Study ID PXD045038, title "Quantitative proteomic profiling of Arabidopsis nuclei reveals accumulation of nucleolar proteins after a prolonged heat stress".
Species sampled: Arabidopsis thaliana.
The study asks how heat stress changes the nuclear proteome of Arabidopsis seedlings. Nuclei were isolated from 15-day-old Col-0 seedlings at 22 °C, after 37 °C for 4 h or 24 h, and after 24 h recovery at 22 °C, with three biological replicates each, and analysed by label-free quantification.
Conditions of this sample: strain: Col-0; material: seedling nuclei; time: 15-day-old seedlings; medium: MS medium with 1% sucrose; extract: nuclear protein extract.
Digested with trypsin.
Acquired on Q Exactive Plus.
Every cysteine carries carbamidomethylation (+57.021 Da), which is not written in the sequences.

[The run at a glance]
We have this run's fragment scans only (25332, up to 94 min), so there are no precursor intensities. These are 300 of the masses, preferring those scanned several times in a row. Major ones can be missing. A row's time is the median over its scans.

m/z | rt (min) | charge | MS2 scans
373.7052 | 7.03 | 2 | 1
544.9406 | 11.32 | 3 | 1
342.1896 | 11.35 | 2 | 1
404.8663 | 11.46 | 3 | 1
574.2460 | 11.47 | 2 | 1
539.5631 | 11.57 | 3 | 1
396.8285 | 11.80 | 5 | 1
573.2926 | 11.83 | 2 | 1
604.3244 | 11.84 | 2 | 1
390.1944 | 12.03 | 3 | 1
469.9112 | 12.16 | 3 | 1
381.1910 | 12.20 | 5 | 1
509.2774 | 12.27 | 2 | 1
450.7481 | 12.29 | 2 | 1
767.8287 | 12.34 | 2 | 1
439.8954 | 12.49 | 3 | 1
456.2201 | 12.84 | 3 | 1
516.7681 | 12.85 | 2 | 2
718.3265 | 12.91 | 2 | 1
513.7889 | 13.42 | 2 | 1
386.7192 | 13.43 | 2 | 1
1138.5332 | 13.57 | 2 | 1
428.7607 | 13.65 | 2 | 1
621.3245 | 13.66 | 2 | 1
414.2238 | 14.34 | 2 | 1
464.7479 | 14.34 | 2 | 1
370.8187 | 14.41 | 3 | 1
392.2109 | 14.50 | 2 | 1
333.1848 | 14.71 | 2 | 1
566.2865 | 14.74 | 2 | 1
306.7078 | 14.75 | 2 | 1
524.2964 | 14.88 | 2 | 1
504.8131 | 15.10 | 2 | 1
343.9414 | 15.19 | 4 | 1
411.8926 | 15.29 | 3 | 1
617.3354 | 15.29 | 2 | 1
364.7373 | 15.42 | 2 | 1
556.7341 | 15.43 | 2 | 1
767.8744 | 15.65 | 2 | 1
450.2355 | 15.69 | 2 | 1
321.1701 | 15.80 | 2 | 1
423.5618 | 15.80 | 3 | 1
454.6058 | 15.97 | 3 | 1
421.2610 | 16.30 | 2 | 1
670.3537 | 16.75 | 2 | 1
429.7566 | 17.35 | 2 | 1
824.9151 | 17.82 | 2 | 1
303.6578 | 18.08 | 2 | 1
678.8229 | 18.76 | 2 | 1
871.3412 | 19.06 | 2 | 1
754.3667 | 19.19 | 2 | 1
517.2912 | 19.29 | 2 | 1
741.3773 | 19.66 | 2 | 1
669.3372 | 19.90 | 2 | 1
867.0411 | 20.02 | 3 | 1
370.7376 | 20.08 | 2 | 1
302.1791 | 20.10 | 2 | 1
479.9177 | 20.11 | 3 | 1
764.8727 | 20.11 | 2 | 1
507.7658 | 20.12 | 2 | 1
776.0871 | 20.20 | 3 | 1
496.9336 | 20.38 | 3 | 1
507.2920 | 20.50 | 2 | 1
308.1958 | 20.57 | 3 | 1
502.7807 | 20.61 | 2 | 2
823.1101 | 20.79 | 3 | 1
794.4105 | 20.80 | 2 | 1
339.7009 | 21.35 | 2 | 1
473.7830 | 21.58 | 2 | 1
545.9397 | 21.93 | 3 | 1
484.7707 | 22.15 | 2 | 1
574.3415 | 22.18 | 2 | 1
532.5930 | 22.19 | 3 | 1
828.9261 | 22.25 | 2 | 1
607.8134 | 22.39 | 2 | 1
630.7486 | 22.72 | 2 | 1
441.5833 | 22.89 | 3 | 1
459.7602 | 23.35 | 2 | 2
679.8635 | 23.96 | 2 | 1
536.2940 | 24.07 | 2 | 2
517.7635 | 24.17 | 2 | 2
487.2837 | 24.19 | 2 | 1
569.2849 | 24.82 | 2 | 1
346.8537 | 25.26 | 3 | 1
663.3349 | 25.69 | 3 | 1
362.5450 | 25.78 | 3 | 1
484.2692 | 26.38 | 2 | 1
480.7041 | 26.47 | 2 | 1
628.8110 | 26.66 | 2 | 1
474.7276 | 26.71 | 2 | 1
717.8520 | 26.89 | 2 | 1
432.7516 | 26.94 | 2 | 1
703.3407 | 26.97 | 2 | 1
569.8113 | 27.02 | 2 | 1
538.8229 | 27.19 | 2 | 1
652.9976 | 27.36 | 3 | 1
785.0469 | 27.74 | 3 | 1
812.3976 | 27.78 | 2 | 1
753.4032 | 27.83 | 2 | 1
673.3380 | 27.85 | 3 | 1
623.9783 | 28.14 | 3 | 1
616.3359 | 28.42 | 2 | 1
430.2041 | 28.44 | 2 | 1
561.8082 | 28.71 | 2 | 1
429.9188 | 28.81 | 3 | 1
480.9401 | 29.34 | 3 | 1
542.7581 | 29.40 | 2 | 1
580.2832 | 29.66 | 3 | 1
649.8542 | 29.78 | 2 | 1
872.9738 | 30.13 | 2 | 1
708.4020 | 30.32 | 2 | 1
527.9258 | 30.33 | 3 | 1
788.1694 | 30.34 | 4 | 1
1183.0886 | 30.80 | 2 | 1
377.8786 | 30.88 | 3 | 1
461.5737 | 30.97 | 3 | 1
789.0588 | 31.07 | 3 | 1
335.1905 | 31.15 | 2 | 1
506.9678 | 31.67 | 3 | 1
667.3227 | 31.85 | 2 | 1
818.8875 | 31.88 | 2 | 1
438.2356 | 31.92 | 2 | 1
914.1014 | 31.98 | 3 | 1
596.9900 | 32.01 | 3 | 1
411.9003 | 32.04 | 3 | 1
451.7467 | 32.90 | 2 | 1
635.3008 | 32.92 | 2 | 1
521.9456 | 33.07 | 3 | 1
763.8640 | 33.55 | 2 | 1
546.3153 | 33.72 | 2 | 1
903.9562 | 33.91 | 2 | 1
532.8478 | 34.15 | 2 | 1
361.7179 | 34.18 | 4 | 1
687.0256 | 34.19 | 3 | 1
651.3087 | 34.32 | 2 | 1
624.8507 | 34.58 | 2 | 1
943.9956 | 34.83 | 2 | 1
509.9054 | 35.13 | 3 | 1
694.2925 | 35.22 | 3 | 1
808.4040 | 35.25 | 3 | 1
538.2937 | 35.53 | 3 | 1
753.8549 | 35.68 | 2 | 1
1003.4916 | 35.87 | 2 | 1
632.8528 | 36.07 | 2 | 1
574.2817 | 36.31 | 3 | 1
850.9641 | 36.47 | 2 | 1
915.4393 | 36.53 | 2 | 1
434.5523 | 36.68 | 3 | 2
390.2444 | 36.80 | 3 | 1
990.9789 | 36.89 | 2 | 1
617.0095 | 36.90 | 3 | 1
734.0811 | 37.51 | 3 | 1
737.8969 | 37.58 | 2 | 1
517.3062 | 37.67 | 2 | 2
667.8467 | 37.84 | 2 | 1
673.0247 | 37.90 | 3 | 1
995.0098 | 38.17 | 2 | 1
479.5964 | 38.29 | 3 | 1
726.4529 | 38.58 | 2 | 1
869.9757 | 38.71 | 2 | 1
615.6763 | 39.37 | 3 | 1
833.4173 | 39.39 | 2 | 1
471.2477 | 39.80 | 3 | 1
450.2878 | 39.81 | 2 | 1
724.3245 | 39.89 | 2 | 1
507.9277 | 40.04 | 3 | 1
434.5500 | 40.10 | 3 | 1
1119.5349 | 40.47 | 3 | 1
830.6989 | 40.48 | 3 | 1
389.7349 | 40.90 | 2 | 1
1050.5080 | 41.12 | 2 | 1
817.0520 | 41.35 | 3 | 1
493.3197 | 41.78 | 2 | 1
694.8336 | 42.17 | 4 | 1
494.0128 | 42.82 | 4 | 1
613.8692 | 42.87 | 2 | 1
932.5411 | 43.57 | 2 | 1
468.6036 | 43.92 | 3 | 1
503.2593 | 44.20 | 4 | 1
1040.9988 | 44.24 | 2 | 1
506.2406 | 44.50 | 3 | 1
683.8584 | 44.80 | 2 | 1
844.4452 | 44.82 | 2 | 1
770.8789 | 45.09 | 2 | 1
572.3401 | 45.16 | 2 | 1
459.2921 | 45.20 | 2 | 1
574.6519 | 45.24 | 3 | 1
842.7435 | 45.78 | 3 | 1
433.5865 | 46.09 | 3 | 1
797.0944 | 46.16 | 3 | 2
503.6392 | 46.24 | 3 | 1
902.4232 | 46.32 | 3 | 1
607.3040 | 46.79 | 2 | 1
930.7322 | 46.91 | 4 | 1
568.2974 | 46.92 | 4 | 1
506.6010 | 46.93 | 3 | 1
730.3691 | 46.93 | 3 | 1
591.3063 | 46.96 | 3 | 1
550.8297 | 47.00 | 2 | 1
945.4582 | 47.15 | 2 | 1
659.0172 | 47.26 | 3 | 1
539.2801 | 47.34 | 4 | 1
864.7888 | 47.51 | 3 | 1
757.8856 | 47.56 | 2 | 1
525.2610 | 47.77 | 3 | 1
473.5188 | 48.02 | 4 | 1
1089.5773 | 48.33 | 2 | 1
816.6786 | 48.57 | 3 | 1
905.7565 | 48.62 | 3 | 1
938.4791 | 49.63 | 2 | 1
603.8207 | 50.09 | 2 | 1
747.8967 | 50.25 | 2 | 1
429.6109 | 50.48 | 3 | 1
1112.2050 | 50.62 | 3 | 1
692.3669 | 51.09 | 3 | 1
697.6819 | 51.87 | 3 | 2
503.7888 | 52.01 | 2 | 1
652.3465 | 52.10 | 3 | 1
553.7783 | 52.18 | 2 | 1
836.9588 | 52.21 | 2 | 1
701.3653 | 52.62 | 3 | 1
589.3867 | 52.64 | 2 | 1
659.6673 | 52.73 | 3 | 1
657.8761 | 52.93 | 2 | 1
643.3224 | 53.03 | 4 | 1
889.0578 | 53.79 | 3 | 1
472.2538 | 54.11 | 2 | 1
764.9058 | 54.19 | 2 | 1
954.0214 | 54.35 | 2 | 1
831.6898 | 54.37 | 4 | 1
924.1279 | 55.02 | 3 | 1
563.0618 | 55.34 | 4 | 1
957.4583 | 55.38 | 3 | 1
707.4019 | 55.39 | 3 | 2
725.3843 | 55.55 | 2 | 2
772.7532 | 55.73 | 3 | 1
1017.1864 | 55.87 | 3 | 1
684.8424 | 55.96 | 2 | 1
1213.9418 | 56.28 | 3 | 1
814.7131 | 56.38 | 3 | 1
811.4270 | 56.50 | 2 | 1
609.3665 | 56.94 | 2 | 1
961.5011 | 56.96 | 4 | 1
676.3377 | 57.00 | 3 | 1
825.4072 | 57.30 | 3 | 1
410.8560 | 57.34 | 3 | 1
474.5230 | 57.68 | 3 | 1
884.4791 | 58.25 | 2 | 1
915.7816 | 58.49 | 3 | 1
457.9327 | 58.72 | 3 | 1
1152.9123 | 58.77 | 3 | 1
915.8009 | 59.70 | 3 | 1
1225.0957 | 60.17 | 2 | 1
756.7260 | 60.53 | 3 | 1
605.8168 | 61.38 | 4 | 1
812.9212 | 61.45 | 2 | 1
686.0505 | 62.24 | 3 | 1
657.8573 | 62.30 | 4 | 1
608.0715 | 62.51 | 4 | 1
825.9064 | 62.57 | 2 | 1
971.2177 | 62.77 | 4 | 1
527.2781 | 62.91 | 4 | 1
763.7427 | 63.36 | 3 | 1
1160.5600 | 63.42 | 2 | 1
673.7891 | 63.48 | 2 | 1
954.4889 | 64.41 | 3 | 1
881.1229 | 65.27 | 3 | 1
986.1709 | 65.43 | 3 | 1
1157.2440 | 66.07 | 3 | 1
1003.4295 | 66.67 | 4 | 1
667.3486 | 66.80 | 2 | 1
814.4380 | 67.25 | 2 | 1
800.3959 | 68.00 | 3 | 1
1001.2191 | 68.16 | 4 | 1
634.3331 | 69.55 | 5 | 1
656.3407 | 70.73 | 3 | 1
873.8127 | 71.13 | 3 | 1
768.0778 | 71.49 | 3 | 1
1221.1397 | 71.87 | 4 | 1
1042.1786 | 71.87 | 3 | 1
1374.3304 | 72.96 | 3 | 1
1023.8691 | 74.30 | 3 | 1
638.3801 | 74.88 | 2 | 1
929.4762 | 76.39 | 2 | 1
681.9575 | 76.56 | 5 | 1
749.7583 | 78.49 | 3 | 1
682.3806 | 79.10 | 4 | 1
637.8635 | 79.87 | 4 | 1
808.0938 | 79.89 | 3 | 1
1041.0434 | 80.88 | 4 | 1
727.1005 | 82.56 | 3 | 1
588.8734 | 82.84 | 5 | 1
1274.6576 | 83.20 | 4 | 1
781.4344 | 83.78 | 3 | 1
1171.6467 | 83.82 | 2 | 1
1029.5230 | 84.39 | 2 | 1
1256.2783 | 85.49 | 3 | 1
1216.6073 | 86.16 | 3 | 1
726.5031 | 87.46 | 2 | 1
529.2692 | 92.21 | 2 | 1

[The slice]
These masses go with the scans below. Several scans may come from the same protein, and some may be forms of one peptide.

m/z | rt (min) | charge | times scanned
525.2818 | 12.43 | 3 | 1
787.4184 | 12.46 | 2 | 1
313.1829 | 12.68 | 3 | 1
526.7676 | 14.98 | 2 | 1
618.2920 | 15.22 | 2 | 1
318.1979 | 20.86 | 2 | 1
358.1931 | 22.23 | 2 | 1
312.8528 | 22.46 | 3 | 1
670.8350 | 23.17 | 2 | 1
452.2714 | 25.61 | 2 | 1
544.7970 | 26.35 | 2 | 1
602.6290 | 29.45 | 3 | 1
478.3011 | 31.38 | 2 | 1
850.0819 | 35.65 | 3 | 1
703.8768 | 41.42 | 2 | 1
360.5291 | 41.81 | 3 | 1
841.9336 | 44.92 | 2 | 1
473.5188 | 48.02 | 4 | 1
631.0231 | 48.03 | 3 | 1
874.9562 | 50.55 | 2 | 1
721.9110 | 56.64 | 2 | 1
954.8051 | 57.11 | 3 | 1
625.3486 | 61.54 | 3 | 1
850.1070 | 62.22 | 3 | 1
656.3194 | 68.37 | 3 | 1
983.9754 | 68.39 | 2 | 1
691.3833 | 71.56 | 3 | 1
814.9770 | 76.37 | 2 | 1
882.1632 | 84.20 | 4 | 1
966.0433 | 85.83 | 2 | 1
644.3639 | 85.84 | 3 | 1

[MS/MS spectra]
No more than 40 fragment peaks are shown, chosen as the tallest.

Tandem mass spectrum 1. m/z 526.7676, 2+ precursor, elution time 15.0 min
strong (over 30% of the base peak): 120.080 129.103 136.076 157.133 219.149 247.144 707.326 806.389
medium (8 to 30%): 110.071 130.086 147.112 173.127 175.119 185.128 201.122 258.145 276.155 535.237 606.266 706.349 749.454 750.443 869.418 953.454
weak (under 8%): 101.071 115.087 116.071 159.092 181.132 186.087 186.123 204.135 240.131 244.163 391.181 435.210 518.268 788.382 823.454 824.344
ID: VFVTAGSDEK
Confidence: 99%
Assignments: y1-H2O (129.10), a2 (219.15), Imm-F (120.08), b2 (247.14), y7 (707.33), y8 (806.39), y1 (147.11), y6 (606.27), y1-NH3 (130.09), y5 (535.24), y2 (276.16), int(VT) (201.12), int(VT-CO) (173.13), y2-H2O (258.15), y9 (953.45), y8-H2O (788.38), y3 (391.18)

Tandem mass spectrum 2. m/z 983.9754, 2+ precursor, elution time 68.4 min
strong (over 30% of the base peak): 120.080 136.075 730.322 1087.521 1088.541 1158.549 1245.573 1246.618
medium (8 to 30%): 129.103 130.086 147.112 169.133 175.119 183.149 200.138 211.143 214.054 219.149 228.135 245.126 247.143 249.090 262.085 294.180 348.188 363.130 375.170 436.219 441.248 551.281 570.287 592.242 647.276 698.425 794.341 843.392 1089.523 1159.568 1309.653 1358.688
ID: VFTM(+15.99)NLSAPFICEFFK
Confidence: 99%
Assignments: y8 (1087.52), Imm-F (120.08), y10 (1245.57), y5 (730.32), y9 (1158.55), int(TM(+15.99)N) (363.13), int(TM(+15.99)) (249.09), y1-H2O (129.10), y1 (147.11), a2 (219.15), b2 (247.14), int(NL) (228.14), y2 (294.18), int(NL-CO) (200.14), y4 (570.29), int(M(+15.99)N) (262.09), b3 (348.19), y3 (441.25), int(M(+15.99)NL) (375.17), y11 (1358.69), b5-NH3 (592.24), y1-NH3 (130.09), y6 (843.39), int(PF) (245.13)

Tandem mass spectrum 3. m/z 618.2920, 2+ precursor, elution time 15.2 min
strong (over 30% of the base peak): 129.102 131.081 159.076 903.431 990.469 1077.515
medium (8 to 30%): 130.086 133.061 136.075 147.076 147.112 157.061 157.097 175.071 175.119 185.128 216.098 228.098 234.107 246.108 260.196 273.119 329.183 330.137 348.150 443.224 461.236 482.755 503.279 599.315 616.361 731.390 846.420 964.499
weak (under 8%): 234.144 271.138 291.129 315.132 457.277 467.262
ID: SASSGDDLNEIK
Confidence: 99%
Assignments: a2 (131.08), b2 (159.08), y8 (903.43), y1-H2O (129.10), y10 (1077.52), y9 (990.47), y1 (147.11), int(SS-CO) (147.08), y2 (260.20), y8-H2O++ (443.22), int(SS) (175.07), b3 (246.11), y4 (503.28), y7 (846.42), y1-NH3 (130.09), y6 (731.39), y5 (616.36), b3-H2O (228.10), int(SS-H2O) (157.06), b4-H2O (315.13)

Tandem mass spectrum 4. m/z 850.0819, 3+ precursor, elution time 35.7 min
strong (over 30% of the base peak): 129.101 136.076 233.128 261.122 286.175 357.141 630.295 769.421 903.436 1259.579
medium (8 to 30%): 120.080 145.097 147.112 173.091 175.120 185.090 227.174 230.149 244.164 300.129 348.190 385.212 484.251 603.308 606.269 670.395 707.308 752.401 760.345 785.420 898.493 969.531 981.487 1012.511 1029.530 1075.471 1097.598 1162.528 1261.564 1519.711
ID: TAILANNAPYPYPSGDPVTEENSK
Confidence: 99%
Assignments: int(PY-CO) (233.13), y12 (1259.58), y8 (903.44), int(PSGD) (357.14), y12++ (630.30), int(PY) (261.12), Imm-Y (136.08), b8 (769.42), y1-H2O (129.10), b3 (286.18), y6 (707.31), b10 (1029.53), b8-NH3 (752.40), y11 (1162.53), b2 (173.09), y10 (1075.47), int(IL) (227.17), y1 (147.11), b10-NH3 (1012.51), int(PS) (185.09), y14 (1519.71), int(ANN) (300.13), y3 (348.19), y14++ (760.35), y5 (606.27), a2 (145.10)

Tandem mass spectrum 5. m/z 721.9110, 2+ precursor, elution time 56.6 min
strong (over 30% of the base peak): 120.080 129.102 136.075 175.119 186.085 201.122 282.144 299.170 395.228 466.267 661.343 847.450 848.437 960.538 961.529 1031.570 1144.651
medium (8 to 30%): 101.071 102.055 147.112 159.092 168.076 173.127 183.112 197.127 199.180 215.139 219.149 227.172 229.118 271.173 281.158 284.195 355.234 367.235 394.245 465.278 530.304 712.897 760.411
ID: QGLLALSVMQNLR
Confidence: 99%
Assignments: b3 (299.17), y7 (847.45), y9 (1031.57), y8 (960.54), y10 (1144.65), b2 (186.09), int(LS) (201.12), y1 (175.12), y5 (661.34), b4-NH3 (395.23), b3-NH3 (282.14), b5-NH3 (466.27), y6 (760.41), y4 (530.30), b4-H2O (394.25), parent-H2O++ (712.90), int(LS-CO) (173.13), b2-H2O (168.08), b3-H2O (281.16), a1 (101.07), int(GLL) (284.20), a3 (271.17), int(LS-H2O) (183.11), int(GLLA) (355.23), b5-H2O (465.28)

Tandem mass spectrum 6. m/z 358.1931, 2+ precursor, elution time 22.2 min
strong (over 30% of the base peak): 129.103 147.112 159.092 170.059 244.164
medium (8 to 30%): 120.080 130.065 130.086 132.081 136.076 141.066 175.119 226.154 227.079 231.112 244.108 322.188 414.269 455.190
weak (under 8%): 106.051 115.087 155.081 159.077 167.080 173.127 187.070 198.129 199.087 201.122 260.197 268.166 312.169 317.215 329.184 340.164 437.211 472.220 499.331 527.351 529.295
ID: no peptide assigned

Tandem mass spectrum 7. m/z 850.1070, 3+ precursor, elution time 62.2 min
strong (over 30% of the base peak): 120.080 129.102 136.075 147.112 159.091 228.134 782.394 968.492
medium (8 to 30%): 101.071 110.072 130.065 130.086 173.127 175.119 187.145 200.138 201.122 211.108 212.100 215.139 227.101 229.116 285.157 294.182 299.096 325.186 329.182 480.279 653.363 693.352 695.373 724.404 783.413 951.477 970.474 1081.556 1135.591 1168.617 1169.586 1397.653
ID: VQTPNLANLSLNDSIWSTNSVFK
Confidence: 50%
Other possibilities: VQTPNLANLSINDSIWSTNSVFK (prob. 50%)
Mass alone cannot separate the I and L versions.
Assignments for the first candidate: y8 (968.49), b2 (228.13), Imm-F (120.08), y7 (782.39), Imm-W (159.09), y1-H2O (129.10), y1 (147.11), b3 (329.18), int(LS) (201.12), y2 (294.18), y6 (695.37), y10 (1168.62), int(LS-CO) (173.13), b2-NH3 (211.11), y9 (1081.56), a2 (200.14), b7 (724.40), y12 (1397.65), y1-NH3 (130.09), y4 (480.28), int(PNL) (325.19), Imm-Q (101.07), b6 (653.36)

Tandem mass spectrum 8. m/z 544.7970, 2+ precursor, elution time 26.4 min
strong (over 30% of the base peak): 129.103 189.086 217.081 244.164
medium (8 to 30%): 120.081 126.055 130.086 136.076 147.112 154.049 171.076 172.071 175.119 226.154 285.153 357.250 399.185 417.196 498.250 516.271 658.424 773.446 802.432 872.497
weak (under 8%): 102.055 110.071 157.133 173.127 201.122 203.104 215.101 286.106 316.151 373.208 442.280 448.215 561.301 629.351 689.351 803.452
ID: SEVDTSIIPK
Confidence: 99%
Assignments: b2 (217.08), a2 (189.09), y2 (244.16), y1-H2O (129.10), y7 (773.45), y8 (872.50), y1 (147.11), y3 (357.25), int(DTSI) (417.20), y2-H2O (226.15), y6 (658.42), y1-NH3 (130.09), int(VD) (215.10), b3 (316.15), int(SI-CO) (173.13), int(SI) (201.12), Imm-E (102.06)

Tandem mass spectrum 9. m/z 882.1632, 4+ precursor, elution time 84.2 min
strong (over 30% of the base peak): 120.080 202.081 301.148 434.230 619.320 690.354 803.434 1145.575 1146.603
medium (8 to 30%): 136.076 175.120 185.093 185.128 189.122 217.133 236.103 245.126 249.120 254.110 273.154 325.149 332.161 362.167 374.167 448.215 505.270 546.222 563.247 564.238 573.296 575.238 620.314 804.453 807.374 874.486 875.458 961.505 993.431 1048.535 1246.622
ID: no peptide assigned

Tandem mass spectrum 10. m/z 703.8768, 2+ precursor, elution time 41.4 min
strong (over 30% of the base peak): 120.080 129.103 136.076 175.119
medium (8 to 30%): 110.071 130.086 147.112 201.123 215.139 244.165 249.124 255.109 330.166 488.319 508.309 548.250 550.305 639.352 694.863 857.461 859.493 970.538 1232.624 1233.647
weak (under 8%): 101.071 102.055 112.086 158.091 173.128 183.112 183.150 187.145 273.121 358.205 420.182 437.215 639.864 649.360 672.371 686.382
ID: EFDRPLVIFDR
Confidence: 99%
Assignments: y1 (175.12), Imm-F (120.08), b10 (1232.62), y7 (859.49), y8++ (508.31), parent-H2O++ (694.86), y10++ (639.35), b4 (548.25), a2 (249.12), y4 (550.31), b7 (857.46), b8 (970.54), y2-NH3 (273.12), y3-NH3 (420.18), y1-NH3 (158.09), a1 (102.06), y3 (437.22), y5 (649.36), Imm-R-NH3 (112.09)

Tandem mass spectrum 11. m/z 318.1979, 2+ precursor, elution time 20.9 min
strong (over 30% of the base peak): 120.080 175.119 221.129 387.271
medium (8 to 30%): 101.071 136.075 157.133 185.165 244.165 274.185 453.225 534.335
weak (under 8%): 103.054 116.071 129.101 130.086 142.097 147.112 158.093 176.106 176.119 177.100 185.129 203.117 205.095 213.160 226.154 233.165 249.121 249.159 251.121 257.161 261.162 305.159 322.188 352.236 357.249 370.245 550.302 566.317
ID: unassigned

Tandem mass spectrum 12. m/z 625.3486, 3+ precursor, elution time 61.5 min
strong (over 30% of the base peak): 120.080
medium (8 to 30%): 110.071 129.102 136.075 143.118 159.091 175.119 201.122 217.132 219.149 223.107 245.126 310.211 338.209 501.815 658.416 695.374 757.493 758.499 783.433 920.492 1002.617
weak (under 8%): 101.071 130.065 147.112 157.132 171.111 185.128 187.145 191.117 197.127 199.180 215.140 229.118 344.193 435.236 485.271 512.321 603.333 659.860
ID: (-17.03)-QLLFALDGLHSTGIIHR
Confidence: 90%
Assignments: Imm-F (120.08), b3 (338.21), Imm-H (110.07), y1 (175.12), y13++ (695.37), y7 (783.43), int(GL-CO) (143.12), y8 (920.49), a3 (310.21), int(LD-CO) (201.12), int(GL) (171.11), b4 (485.27), int(AL-CO) (157.13), y12++ (659.86), a2 (197.13), y11++ (603.33), int(LD) (229.12), Imm-Q (101.07), int(AL) (185.13)

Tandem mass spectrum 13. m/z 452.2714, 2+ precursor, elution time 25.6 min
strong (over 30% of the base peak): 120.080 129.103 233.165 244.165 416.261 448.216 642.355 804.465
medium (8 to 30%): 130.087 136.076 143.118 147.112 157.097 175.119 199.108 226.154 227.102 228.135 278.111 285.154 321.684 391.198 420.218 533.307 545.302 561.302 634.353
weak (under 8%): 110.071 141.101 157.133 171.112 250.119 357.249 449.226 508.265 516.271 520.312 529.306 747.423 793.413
ID: VGINYIPK
Confidence: 99%
Assignments: y2 (244.17), b6-H2O (642.36), a2 (129.10), y7 (804.47), int(GINY) (448.22), int(INY) (391.20), Imm-Y (136.08), y5 (634.35), int(GIN) (285.15), y1 (147.11), b2 (157.10), int(NY) (278.11), y2-H2O (226.15), int(GI-CO) (143.12), int(IN) (228.14), y1-NH3 (130.09), int(GI) (171.11), y3 (357.25), int(NY-CO) (250.12), y4 (520.31)

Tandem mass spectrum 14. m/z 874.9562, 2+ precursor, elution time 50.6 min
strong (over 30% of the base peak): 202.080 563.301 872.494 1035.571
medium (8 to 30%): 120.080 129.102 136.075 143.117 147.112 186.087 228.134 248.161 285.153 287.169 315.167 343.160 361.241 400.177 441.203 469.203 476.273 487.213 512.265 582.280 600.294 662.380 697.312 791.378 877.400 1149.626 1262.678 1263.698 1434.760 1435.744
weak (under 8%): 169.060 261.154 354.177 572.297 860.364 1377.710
ID: SGGLGDLNYPLVSDITK
Confidence: 99%
Assignments: y8 (872.49), y5 (563.30), y9 (1035.57), b3 (202.08), y10 (1149.63), a4 (287.17), b6-H2O (469.20), y1-H2O (129.10), y13 (1434.76), y2 (248.16), y11 (1262.68), b6 (487.21), int(LN) (228.13), int(GGLG) (285.15), y6 (662.38), y1 (147.11), b4 (315.17), int(PLVSD) (512.27), int(DLN) (343.16), b9 (877.40), y4 (476.27), b7-H2O (582.28), Imm-Y (136.08), b8-NH3 (697.31), b7 (600.29), y3 (361.24), b5-H2O (354.18), y12 (1377.71), b9-NH3 (860.36)

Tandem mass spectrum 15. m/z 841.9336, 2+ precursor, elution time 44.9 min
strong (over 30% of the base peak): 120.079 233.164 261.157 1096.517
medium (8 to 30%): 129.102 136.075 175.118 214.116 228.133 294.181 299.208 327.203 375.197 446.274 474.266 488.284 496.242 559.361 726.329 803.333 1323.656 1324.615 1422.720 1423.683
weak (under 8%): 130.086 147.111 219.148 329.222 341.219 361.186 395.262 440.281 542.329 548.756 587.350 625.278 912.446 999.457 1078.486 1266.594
ID: IFVGGLPSSVTESDFK
Confidence: 99%
Assignments: y10 (1096.52), b2 (261.16), a2 (233.16), Imm-F (120.08), y13 (1323.66), b5 (474.27), y1-H2O (129.10), a5 (446.27), y6 (726.33), int(VGG) (214.12), a6 (559.36), y14 (1422.72), int(GGL) (228.13), int(VGGL) (327.20), y2 (294.18), y4 (496.24), y1 (147.11), y9 (999.46), y10-H2O (1078.49), y10++ (548.76), b6 (587.35), y1-NH3 (130.09), y8 (912.45), int(FVGG) (361.19), y5 (625.28)

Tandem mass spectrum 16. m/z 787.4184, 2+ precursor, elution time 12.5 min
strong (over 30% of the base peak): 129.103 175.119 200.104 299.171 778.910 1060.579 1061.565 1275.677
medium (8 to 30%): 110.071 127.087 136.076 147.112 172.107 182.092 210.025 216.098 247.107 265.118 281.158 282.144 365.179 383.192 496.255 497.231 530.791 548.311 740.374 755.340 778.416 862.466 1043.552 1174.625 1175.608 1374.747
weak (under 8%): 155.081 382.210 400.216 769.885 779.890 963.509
ID: QAVTNPTNTVSGTKR
Confidence: 99%
Assignments: y10 (1060.58), b3 (299.17), b2 (200.10), parent-NH3++ (778.91), y12 (1275.68), y1 (175.12), parent-H2O++ (778.42), y11 (1174.63), a2 (172.11), b3-NH3 (282.14), y10++ (530.79), b5-H2O (496.26), int(TN) (216.10), y5 (548.31), b2-H2O (182.09), y8 (862.47), b4-NH3 (383.19), y13 (1374.75), b3-H2O (281.16), y10-NH3 (1043.55), b5-NH3 (497.23), y9 (963.51), b4-H2O (382.21), b4 (400.22)

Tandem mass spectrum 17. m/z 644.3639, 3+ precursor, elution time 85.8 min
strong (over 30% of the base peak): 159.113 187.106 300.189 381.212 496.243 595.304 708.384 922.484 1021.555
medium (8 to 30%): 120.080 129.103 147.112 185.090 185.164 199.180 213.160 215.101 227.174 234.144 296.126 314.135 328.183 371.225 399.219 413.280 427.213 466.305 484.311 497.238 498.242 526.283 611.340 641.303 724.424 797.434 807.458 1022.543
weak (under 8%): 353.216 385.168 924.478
ID: SVLLAPSEIVDVLVDFSK
Confidence: 99%
Assignments: a2 (159.11), b2 (187.11), y8 (922.48), y5 (595.30), y6 (708.38), b3 (300.19), y4 (496.24), y9 (1021.56), y3 (381.21), int(PSE) (314.14), int(IVD) (328.18), y7 (807.46), int(VD) (215.10), y2 (234.14), int(LL) (227.17), b5 (484.31), int(VL-CO) (185.16), b4 (413.28), int(LL-CO) (199.18), int(VL) (213.16), Imm-F (120.08), y1 (147.11), int(PS) (185.09), b5-H2O (466.31), y1-H2O (129.10), b8 (797.43), int(PSEIV) (526.28), int(APSE) (385.17)

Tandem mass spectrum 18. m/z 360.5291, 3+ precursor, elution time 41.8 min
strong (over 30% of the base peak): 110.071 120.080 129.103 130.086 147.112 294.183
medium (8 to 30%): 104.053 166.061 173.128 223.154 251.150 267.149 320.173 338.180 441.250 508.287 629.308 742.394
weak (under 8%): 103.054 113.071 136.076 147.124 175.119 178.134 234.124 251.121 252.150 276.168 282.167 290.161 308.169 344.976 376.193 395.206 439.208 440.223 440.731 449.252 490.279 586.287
ID: SLHIGMFFK
Confidence: 99%
Assignments: Imm-F (120.08), Imm-H (110.07), y1 (147.11), y2 (294.18), y1-H2O (129.10), y1-NH3 (130.09), int(LH) (251.15), b3 (338.18), y3 (441.25), Imm-M (104.05), a2 (173.13), b5 (508.29), int(LH-CO) (223.15), b6++ (320.17), y5 (629.31), y6 (742.39), b5-H2O (490.28), y2-H2O (276.17), y7++ (440.22), int(HIG) (308.17), int(HIGM) (439.21)

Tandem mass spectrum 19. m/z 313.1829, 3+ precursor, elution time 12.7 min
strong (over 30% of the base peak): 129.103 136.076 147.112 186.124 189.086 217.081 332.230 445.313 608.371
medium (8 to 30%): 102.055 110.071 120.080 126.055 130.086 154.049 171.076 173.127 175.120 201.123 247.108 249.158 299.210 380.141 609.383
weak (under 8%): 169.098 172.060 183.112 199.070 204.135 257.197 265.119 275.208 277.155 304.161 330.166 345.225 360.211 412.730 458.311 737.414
ID: LSEYIGKK
Confidence: 99%
Assignments: int(SE-CO) (189.09), Imm-Y (136.08), y5 (608.37), y1-H2O (129.10), int(SE) (217.08), y3 (332.23), int(GK) (186.12), y4 (445.31), y1 (147.11), y1-NH3 (130.09), int(YI-CO) (249.16), a2 (173.13), Imm-E (102.06), b2 (201.12), int(IGK) (299.21), y2 (275.21), int(SE-H2O) (199.07), y6-H2O++ (360.21), b3 (330.17), y6 (737.41), int(YI) (277.16), b2-H2O (183.11), y7++ (412.73), y2-H2O (257.20)

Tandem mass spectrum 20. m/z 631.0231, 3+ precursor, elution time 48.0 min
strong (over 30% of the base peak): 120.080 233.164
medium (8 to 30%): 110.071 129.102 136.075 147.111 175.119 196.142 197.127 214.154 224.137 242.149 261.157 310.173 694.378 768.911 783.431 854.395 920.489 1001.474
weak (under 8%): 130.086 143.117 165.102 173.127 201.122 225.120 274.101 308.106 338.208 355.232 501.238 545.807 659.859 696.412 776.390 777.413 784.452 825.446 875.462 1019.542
Against scan 12, this peptide measures about 17.02 Da heavier. Recurring here: that scan's y1, y8 and y12++. Moved by the same mass: that scan's b3 to 355.23.
ID: QLLFALDGLHSTGIIHR
Confidence: 90%
Assignments: Imm-F (120.08), int(LF-CO) (233.16), int(LF) (261.16), a2 (214.15), Imm-H (110.07), b7-H2O (783.43), y1 (175.12), b2 (242.15), b2-H2O (224.14), y8 (920.49), y14++ (768.91), y6 (696.41), b3-NH3 (338.21), y10++ (545.81), b3 (355.23), y12++ (659.86), y15++ (825.45), b2-NH3 (225.12)

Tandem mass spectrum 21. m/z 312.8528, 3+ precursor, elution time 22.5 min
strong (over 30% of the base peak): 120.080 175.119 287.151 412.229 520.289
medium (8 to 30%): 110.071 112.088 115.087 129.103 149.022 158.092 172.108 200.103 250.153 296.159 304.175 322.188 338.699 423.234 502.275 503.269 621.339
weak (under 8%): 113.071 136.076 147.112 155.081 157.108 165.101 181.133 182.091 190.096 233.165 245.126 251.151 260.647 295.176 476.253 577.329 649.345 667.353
ID: LFRPTFR
Confidence: 99%
Assignments: Imm-F (120.08), y4 (520.29), y6++ (412.23), y1 (175.12), y2-H2O (304.18), y1-NH3 (158.09), y4-H2O (502.28), y5++ (338.70), y2 (322.19), y3 (423.23), Imm-R-NH3 (112.09), a2 (233.17), y4++ (260.65), y1-H2O (157.11)

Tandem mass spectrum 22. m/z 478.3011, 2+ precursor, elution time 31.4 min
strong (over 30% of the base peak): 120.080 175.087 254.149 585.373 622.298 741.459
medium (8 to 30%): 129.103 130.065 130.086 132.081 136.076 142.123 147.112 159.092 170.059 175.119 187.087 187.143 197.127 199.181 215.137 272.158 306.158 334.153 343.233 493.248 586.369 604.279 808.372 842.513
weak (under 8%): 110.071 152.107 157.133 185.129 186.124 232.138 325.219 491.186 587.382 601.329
ID: LTGVPTLVR
Confidence: 99%
Assignments: y5 (585.37), y7 (741.46), b3-H2O (254.15), b2 (215.14), a2 (187.14), y1 (175.12), y8 (842.51), b3 (272.16), b2-H2O (197.13)

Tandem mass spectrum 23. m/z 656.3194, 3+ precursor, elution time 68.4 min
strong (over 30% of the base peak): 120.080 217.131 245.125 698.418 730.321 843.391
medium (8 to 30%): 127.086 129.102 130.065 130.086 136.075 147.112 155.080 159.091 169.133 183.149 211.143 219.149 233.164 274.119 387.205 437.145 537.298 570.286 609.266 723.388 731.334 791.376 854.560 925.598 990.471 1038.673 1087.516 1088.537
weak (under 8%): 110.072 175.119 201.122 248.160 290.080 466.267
Same neutral mass as scan 2, in a different charge state and at about the same time. Shared peaks include scan 2's y1, y4, y5, y6 and y8.
ID: VFTM(+15.99)NLSAPFICEFFK
Confidence: 90%
Assignments: Imm-F (120.08), y6 (843.39), y5 (730.32), y1-H2O (129.10), a2 (219.15), y1 (147.11), y8 (1087.52), y7 (990.47), b7-H2O (791.38), y1-NH3 (130.09), int(CEF) (437.15), b5 (609.27), y4 (570.29)

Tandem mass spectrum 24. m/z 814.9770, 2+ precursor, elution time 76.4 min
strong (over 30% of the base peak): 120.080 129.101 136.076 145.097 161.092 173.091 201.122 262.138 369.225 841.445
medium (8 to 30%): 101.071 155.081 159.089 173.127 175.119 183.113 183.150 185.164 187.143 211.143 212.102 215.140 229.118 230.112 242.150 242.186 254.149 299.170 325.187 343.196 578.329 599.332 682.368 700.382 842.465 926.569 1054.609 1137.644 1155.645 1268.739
ID: LKDLETLLQTIVTAA
Confidence: 99%
Assignments: y3 (262.14), y2 (161.09), b10 (1155.65), b10-H2O (1137.64), b8 (926.57), b5 (599.33), b9 (1054.61), b6 (700.38), y4-H2O (343.20), Imm-Q (101.07), b2 (242.19), b10++ (578.33), b11 (1268.74), b6-H2O (682.37)

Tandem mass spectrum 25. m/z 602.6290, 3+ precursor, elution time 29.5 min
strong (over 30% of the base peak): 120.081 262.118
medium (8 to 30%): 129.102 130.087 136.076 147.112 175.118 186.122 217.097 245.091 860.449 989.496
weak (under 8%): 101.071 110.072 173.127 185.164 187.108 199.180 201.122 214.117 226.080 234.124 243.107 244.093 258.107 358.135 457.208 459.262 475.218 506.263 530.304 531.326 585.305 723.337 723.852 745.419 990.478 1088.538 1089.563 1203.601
ID: FNVNQDVEDVDRIDK
Confidence: 99%
Assignments: Imm-F (120.08), b2 (262.12), y1-H2O (129.10), y1 (147.11), y7 (860.45), y8 (989.50), b2-NH3 (245.09), y1-NH3 (130.09), int(NV-CO) (186.12), y12++ (723.34), y10 (1203.60), y4 (531.33), int(NQD) (358.14), y9 (1088.54), int(NV) (214.12), int(QD) (244.09), y6 (745.42), int(NQ) (243.11), Imm-Q (101.07), a2 (234.12)

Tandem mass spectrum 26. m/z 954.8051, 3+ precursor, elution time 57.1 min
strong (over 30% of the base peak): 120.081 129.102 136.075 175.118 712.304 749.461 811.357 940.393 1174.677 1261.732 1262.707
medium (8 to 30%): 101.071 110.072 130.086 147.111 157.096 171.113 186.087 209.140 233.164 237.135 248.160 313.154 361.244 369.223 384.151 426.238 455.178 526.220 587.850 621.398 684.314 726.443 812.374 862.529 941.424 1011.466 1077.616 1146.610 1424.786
ID: APNGDAWVEANGQQYSPSQIGAFILTK
Confidence: 99%
Assignments: y11 (1174.68), Imm-Y (136.08), y7 (749.46), Imm-F (120.08), y1-H2O (129.10), y12 (1261.73), b7 (712.30), y2 (248.16), y13 (1424.79), y1 (147.11), y3 (361.24), Imm-Q (101.07), int(AN) (186.09), y8 (862.53), b6 (526.22), int(IG) (171.11), y11++ (587.85), y5 (621.40), int(PNGD) (384.15), y1-NH3 (130.09), y10 (1077.62), b10 (1011.47)

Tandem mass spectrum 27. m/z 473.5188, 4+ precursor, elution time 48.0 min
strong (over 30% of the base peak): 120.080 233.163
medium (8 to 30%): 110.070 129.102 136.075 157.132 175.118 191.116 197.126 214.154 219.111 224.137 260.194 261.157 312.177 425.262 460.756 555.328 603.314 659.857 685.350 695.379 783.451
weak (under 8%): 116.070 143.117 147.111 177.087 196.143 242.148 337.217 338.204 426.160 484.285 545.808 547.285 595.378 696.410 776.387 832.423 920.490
The same neutral mass as scan 20, in a different charge state and at about the same time. The peaks in common include that scan's b2, y1, y6, y8, y10++ and y12++.
ID: QLLFALDGLHSTGIIHR
Confidence: 99%
Assignments: Imm-F (120.08), int(LF-CO) (233.16), Imm-H (110.07), y1 (175.12), y7 (783.45), y11++ (603.31), a2 (214.15), y2 (312.18), y3 (425.26), int(FA-CO) (191.12), b5-H2O (555.33), int(LF) (261.16), y12++ (659.86), b2-H2O (224.14), y13++ (695.38), y8++ (460.76), int(FA) (219.11), y6 (696.41), y8 (920.49), b4-H2O (484.29), b2 (242.15), y10++ (545.81), b3-H2O (337.22), b3-NH3 (338.20)

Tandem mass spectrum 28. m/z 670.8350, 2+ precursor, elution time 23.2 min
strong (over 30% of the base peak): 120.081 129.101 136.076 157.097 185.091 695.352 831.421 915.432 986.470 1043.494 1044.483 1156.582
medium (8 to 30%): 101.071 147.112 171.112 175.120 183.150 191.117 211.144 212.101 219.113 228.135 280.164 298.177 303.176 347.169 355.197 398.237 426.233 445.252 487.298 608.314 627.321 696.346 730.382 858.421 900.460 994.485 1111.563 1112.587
ID: SPLGAGYSYGVNR
Confidence: 99%
Assignments: y10 (1043.49), y8 (915.43), a2 (157.10), b2 (185.09), y11 (1156.58), Imm-Y (136.08), y6 (695.35), y9 (986.47), y1 (175.12), b3-H2O (280.16), b4 (355.20), int(PL-CO) (183.15), b3 (298.18), y7 (858.42), y4 (445.25), b5 (426.23), y12++ (627.32), int(PL) (211.14), y5 (608.31), int(LG) (171.11)

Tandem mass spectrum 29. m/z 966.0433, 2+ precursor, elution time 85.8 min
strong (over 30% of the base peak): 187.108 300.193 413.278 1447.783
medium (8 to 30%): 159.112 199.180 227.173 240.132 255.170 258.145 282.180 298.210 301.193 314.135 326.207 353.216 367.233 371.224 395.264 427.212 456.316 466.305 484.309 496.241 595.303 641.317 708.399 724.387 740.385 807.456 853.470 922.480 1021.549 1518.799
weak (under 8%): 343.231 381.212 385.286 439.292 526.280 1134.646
The same neutral mass as scan 17, in a different charge state and at about the same time. Recurring here: scan 17's b5, y3, y4, y5, y6, y7, y8 and y9.
ID: SVLLAPSEIVDVLVDFSK
Confidence: 99%
Assignments: b3 (300.19), y13 (1447.78), b2 (187.11), b4 (413.28), int(LL) (227.17), a2 (159.11), y14 (1518.80), y6 (708.40), b4-H2O (395.26), b5-H2O (466.31), y8 (922.48), y9 (1021.55), b5 (484.31), a5 (456.32), b3-H2O (282.18), y5 (595.30), y7 (807.46), int(PSEIVD) (641.32), y4 (496.24), int(LL-CO) (199.18), int(PSE) (314.14), y13++ (724.39), int(LLA) (298.21), y10 (1134.65), y3 (381.21)

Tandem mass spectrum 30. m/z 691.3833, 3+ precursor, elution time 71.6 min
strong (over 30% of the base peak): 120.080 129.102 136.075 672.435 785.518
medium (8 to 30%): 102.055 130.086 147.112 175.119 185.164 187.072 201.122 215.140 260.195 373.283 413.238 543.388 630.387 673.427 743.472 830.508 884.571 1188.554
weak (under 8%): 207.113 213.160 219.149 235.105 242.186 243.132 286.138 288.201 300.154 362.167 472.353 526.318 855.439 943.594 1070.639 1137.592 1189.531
ID: LKEYFSSFGEVIEAVILK
Confidence: 99%
Assignments: Imm-F (120.08), y7 (785.52), Imm-Y (136.08), y1-H2O (129.10), y6 (672.44), y5 (543.39), y8 (884.57), y1 (147.11), y3 (373.28), int(GE) (187.07), Imm-E (102.06), b10 (1188.55), int(VI-CO) (185.16), y2 (260.20), int(VIEA) (413.24), y1-NH3 (130.09), int(IE-CO) (215.14), y10 (1070.64), int(GEV) (286.14), int(EAV) (300.15), b2 (242.19), y4 (472.35), int(IE) (243.13), b7 (855.44), int(VI) (213.16)

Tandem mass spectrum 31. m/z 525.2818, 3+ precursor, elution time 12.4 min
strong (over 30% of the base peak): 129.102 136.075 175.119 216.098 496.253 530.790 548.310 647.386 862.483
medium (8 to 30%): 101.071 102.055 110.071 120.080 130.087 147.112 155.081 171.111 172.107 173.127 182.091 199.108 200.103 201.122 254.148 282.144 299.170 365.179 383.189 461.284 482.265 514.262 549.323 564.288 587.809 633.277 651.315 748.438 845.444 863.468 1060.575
Same neutral mass as scan 16, at another charge and at about the same time. The peaks in common include that scan's b2, b3, y1, y5, y8, y10 and y10++.
ID: QAVTNPTNTVSGTKR
Confidence: 99%
Assignments: y5 (548.31), y10++ (530.79), y8 (862.48), y1 (175.12), b5-H2O (496.25), y6 (647.39), int(TN) (216.10), y7 (748.44), int(AV) (171.11), b2 (200.10), a2 (172.11), y4 (461.28), int(VT-CO) (173.13), b4-NH3 (383.19), b3-NH3 (282.14), int(VT) (201.12), b2-H2O (182.09), y10 (1060.58), int(PT) (199.11), b5 (514.26), a1 (101.07), y9++ (482.27), b3 (299.17), y8-NH3 (845.44), y11++ (587.81)

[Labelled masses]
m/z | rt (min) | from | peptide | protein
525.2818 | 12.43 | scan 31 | QAVTNPTNTVSGTKR | HSP70-10
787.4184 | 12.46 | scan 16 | QAVTNPTNTVSGTKR | HSP70-10
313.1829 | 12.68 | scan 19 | LSEYIGKK | At5g06290
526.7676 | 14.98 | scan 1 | VFVTAGSDEK | Aspergillus nuclease S1 (A0A7G2EZ87)
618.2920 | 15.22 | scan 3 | SASSGDDLNEIK | HSP70-10
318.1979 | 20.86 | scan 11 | unlabelled | -
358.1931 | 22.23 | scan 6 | unlabelled | -
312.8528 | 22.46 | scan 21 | LFRPTFR | STN7
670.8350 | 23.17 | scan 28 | SPLGAGYSYGVNR | RRM domain-containing protein (A0A5S9XA36)
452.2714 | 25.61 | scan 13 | VGINYIPK | STN7
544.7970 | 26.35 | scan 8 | SEVDTSIIPK | LPR2
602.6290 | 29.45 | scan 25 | FNVNQDVEDVDRIDK | CIB22
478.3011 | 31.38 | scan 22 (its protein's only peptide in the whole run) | LTGVPTLVR | At5g42850 (rests on one peptide)
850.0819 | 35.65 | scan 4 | TAILANNAPYPYPSGDPVTEENSK | LPR2
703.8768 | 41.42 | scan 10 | EFDRPLVIFDR | LPR2
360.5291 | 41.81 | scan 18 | SLHIGMFFK | LPR2
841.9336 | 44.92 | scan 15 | IFVGGLPSSVTESDFK | RRM domain-containing protein (A0A5S9XA36)
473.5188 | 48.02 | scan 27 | QLLFALDGLHSTGIIHR | STN7
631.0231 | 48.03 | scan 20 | QLLFALDGLHSTGIIHR | STN7
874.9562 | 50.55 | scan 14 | SGGLGDLNYPLVSDITK | At5g06290
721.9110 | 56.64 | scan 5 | QGLLALSVMQNLR | STN7
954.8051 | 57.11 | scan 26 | APNGDAWVEANGQQYSPSQIGAFILTK | HSP70-10
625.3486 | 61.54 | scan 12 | (-17.03)-QLLFALDGLHSTGIIHR | STN7
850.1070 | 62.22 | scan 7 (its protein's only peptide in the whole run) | VQTPNLANLSLNDSIWSTNSVFK (I or L uncertain) | NRP (rests on one peptide)
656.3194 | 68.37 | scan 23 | VFTM(+15.99)NLSAPFICEFFK | ADK1 (or a close relative)
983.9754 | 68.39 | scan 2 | VFTM(+15.99)NLSAPFICEFFK | ADK1 (or a close relative)
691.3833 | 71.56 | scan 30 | LKEYFSSFGEVIEAVILK | RRM domain-containing protein (A0A5S9XA36)
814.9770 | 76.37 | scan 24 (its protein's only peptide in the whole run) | LKDLETLLQTIVTAA | At4g39970 (rests on one peptide)
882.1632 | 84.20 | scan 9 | unlabelled | -
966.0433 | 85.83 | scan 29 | SVLLAPSEIVDVLVDFSK | LPR2
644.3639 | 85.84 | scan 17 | SVLLAPSEIVDVLVDFSK | LPR2

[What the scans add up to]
- Scans 3, 16, 26 and 31: 3 peptides of Heat shock 70 kDa protein 10, mitochondrial (HSP70-10, Q9LDZ0). These scans cover residues 112-126, 151-177 and 623-634 of its 682 residues.
- Scans 4, 8, 10, 17, 18 and 29: 5 peptides of Multicopper oxidase LPR2 (LPR2, Q949X9). These scans cover residues 69-77, 235-245, 335-352, 357-380 and 390-399 of its 581 residues.
- Scans 5, 12, 13, 20, 21 and 27: 4 peptides of Serine/threonine-protein kinase STN7, chloroplastic (STN7, Q9S713). These scans cover residues 124-130, 262-278, 307-314 and 455-467 of its 562 residues.
- Scans 14 and 19: 2 peptides of 2-Cys peroxiredoxin BAS1-like, chloroplastic (At5g06290, Q9C5R8). These scans cover residues 104-111 and 168-184 of its 273 residues.
- Scans 15, 28 and 30: 3 peptides of RRM domain-containing protein (C24_LOCUS11950, A0A5S9XA36). These scans cover residues 22-39, 110-125 and 195-207 of its 521 residues.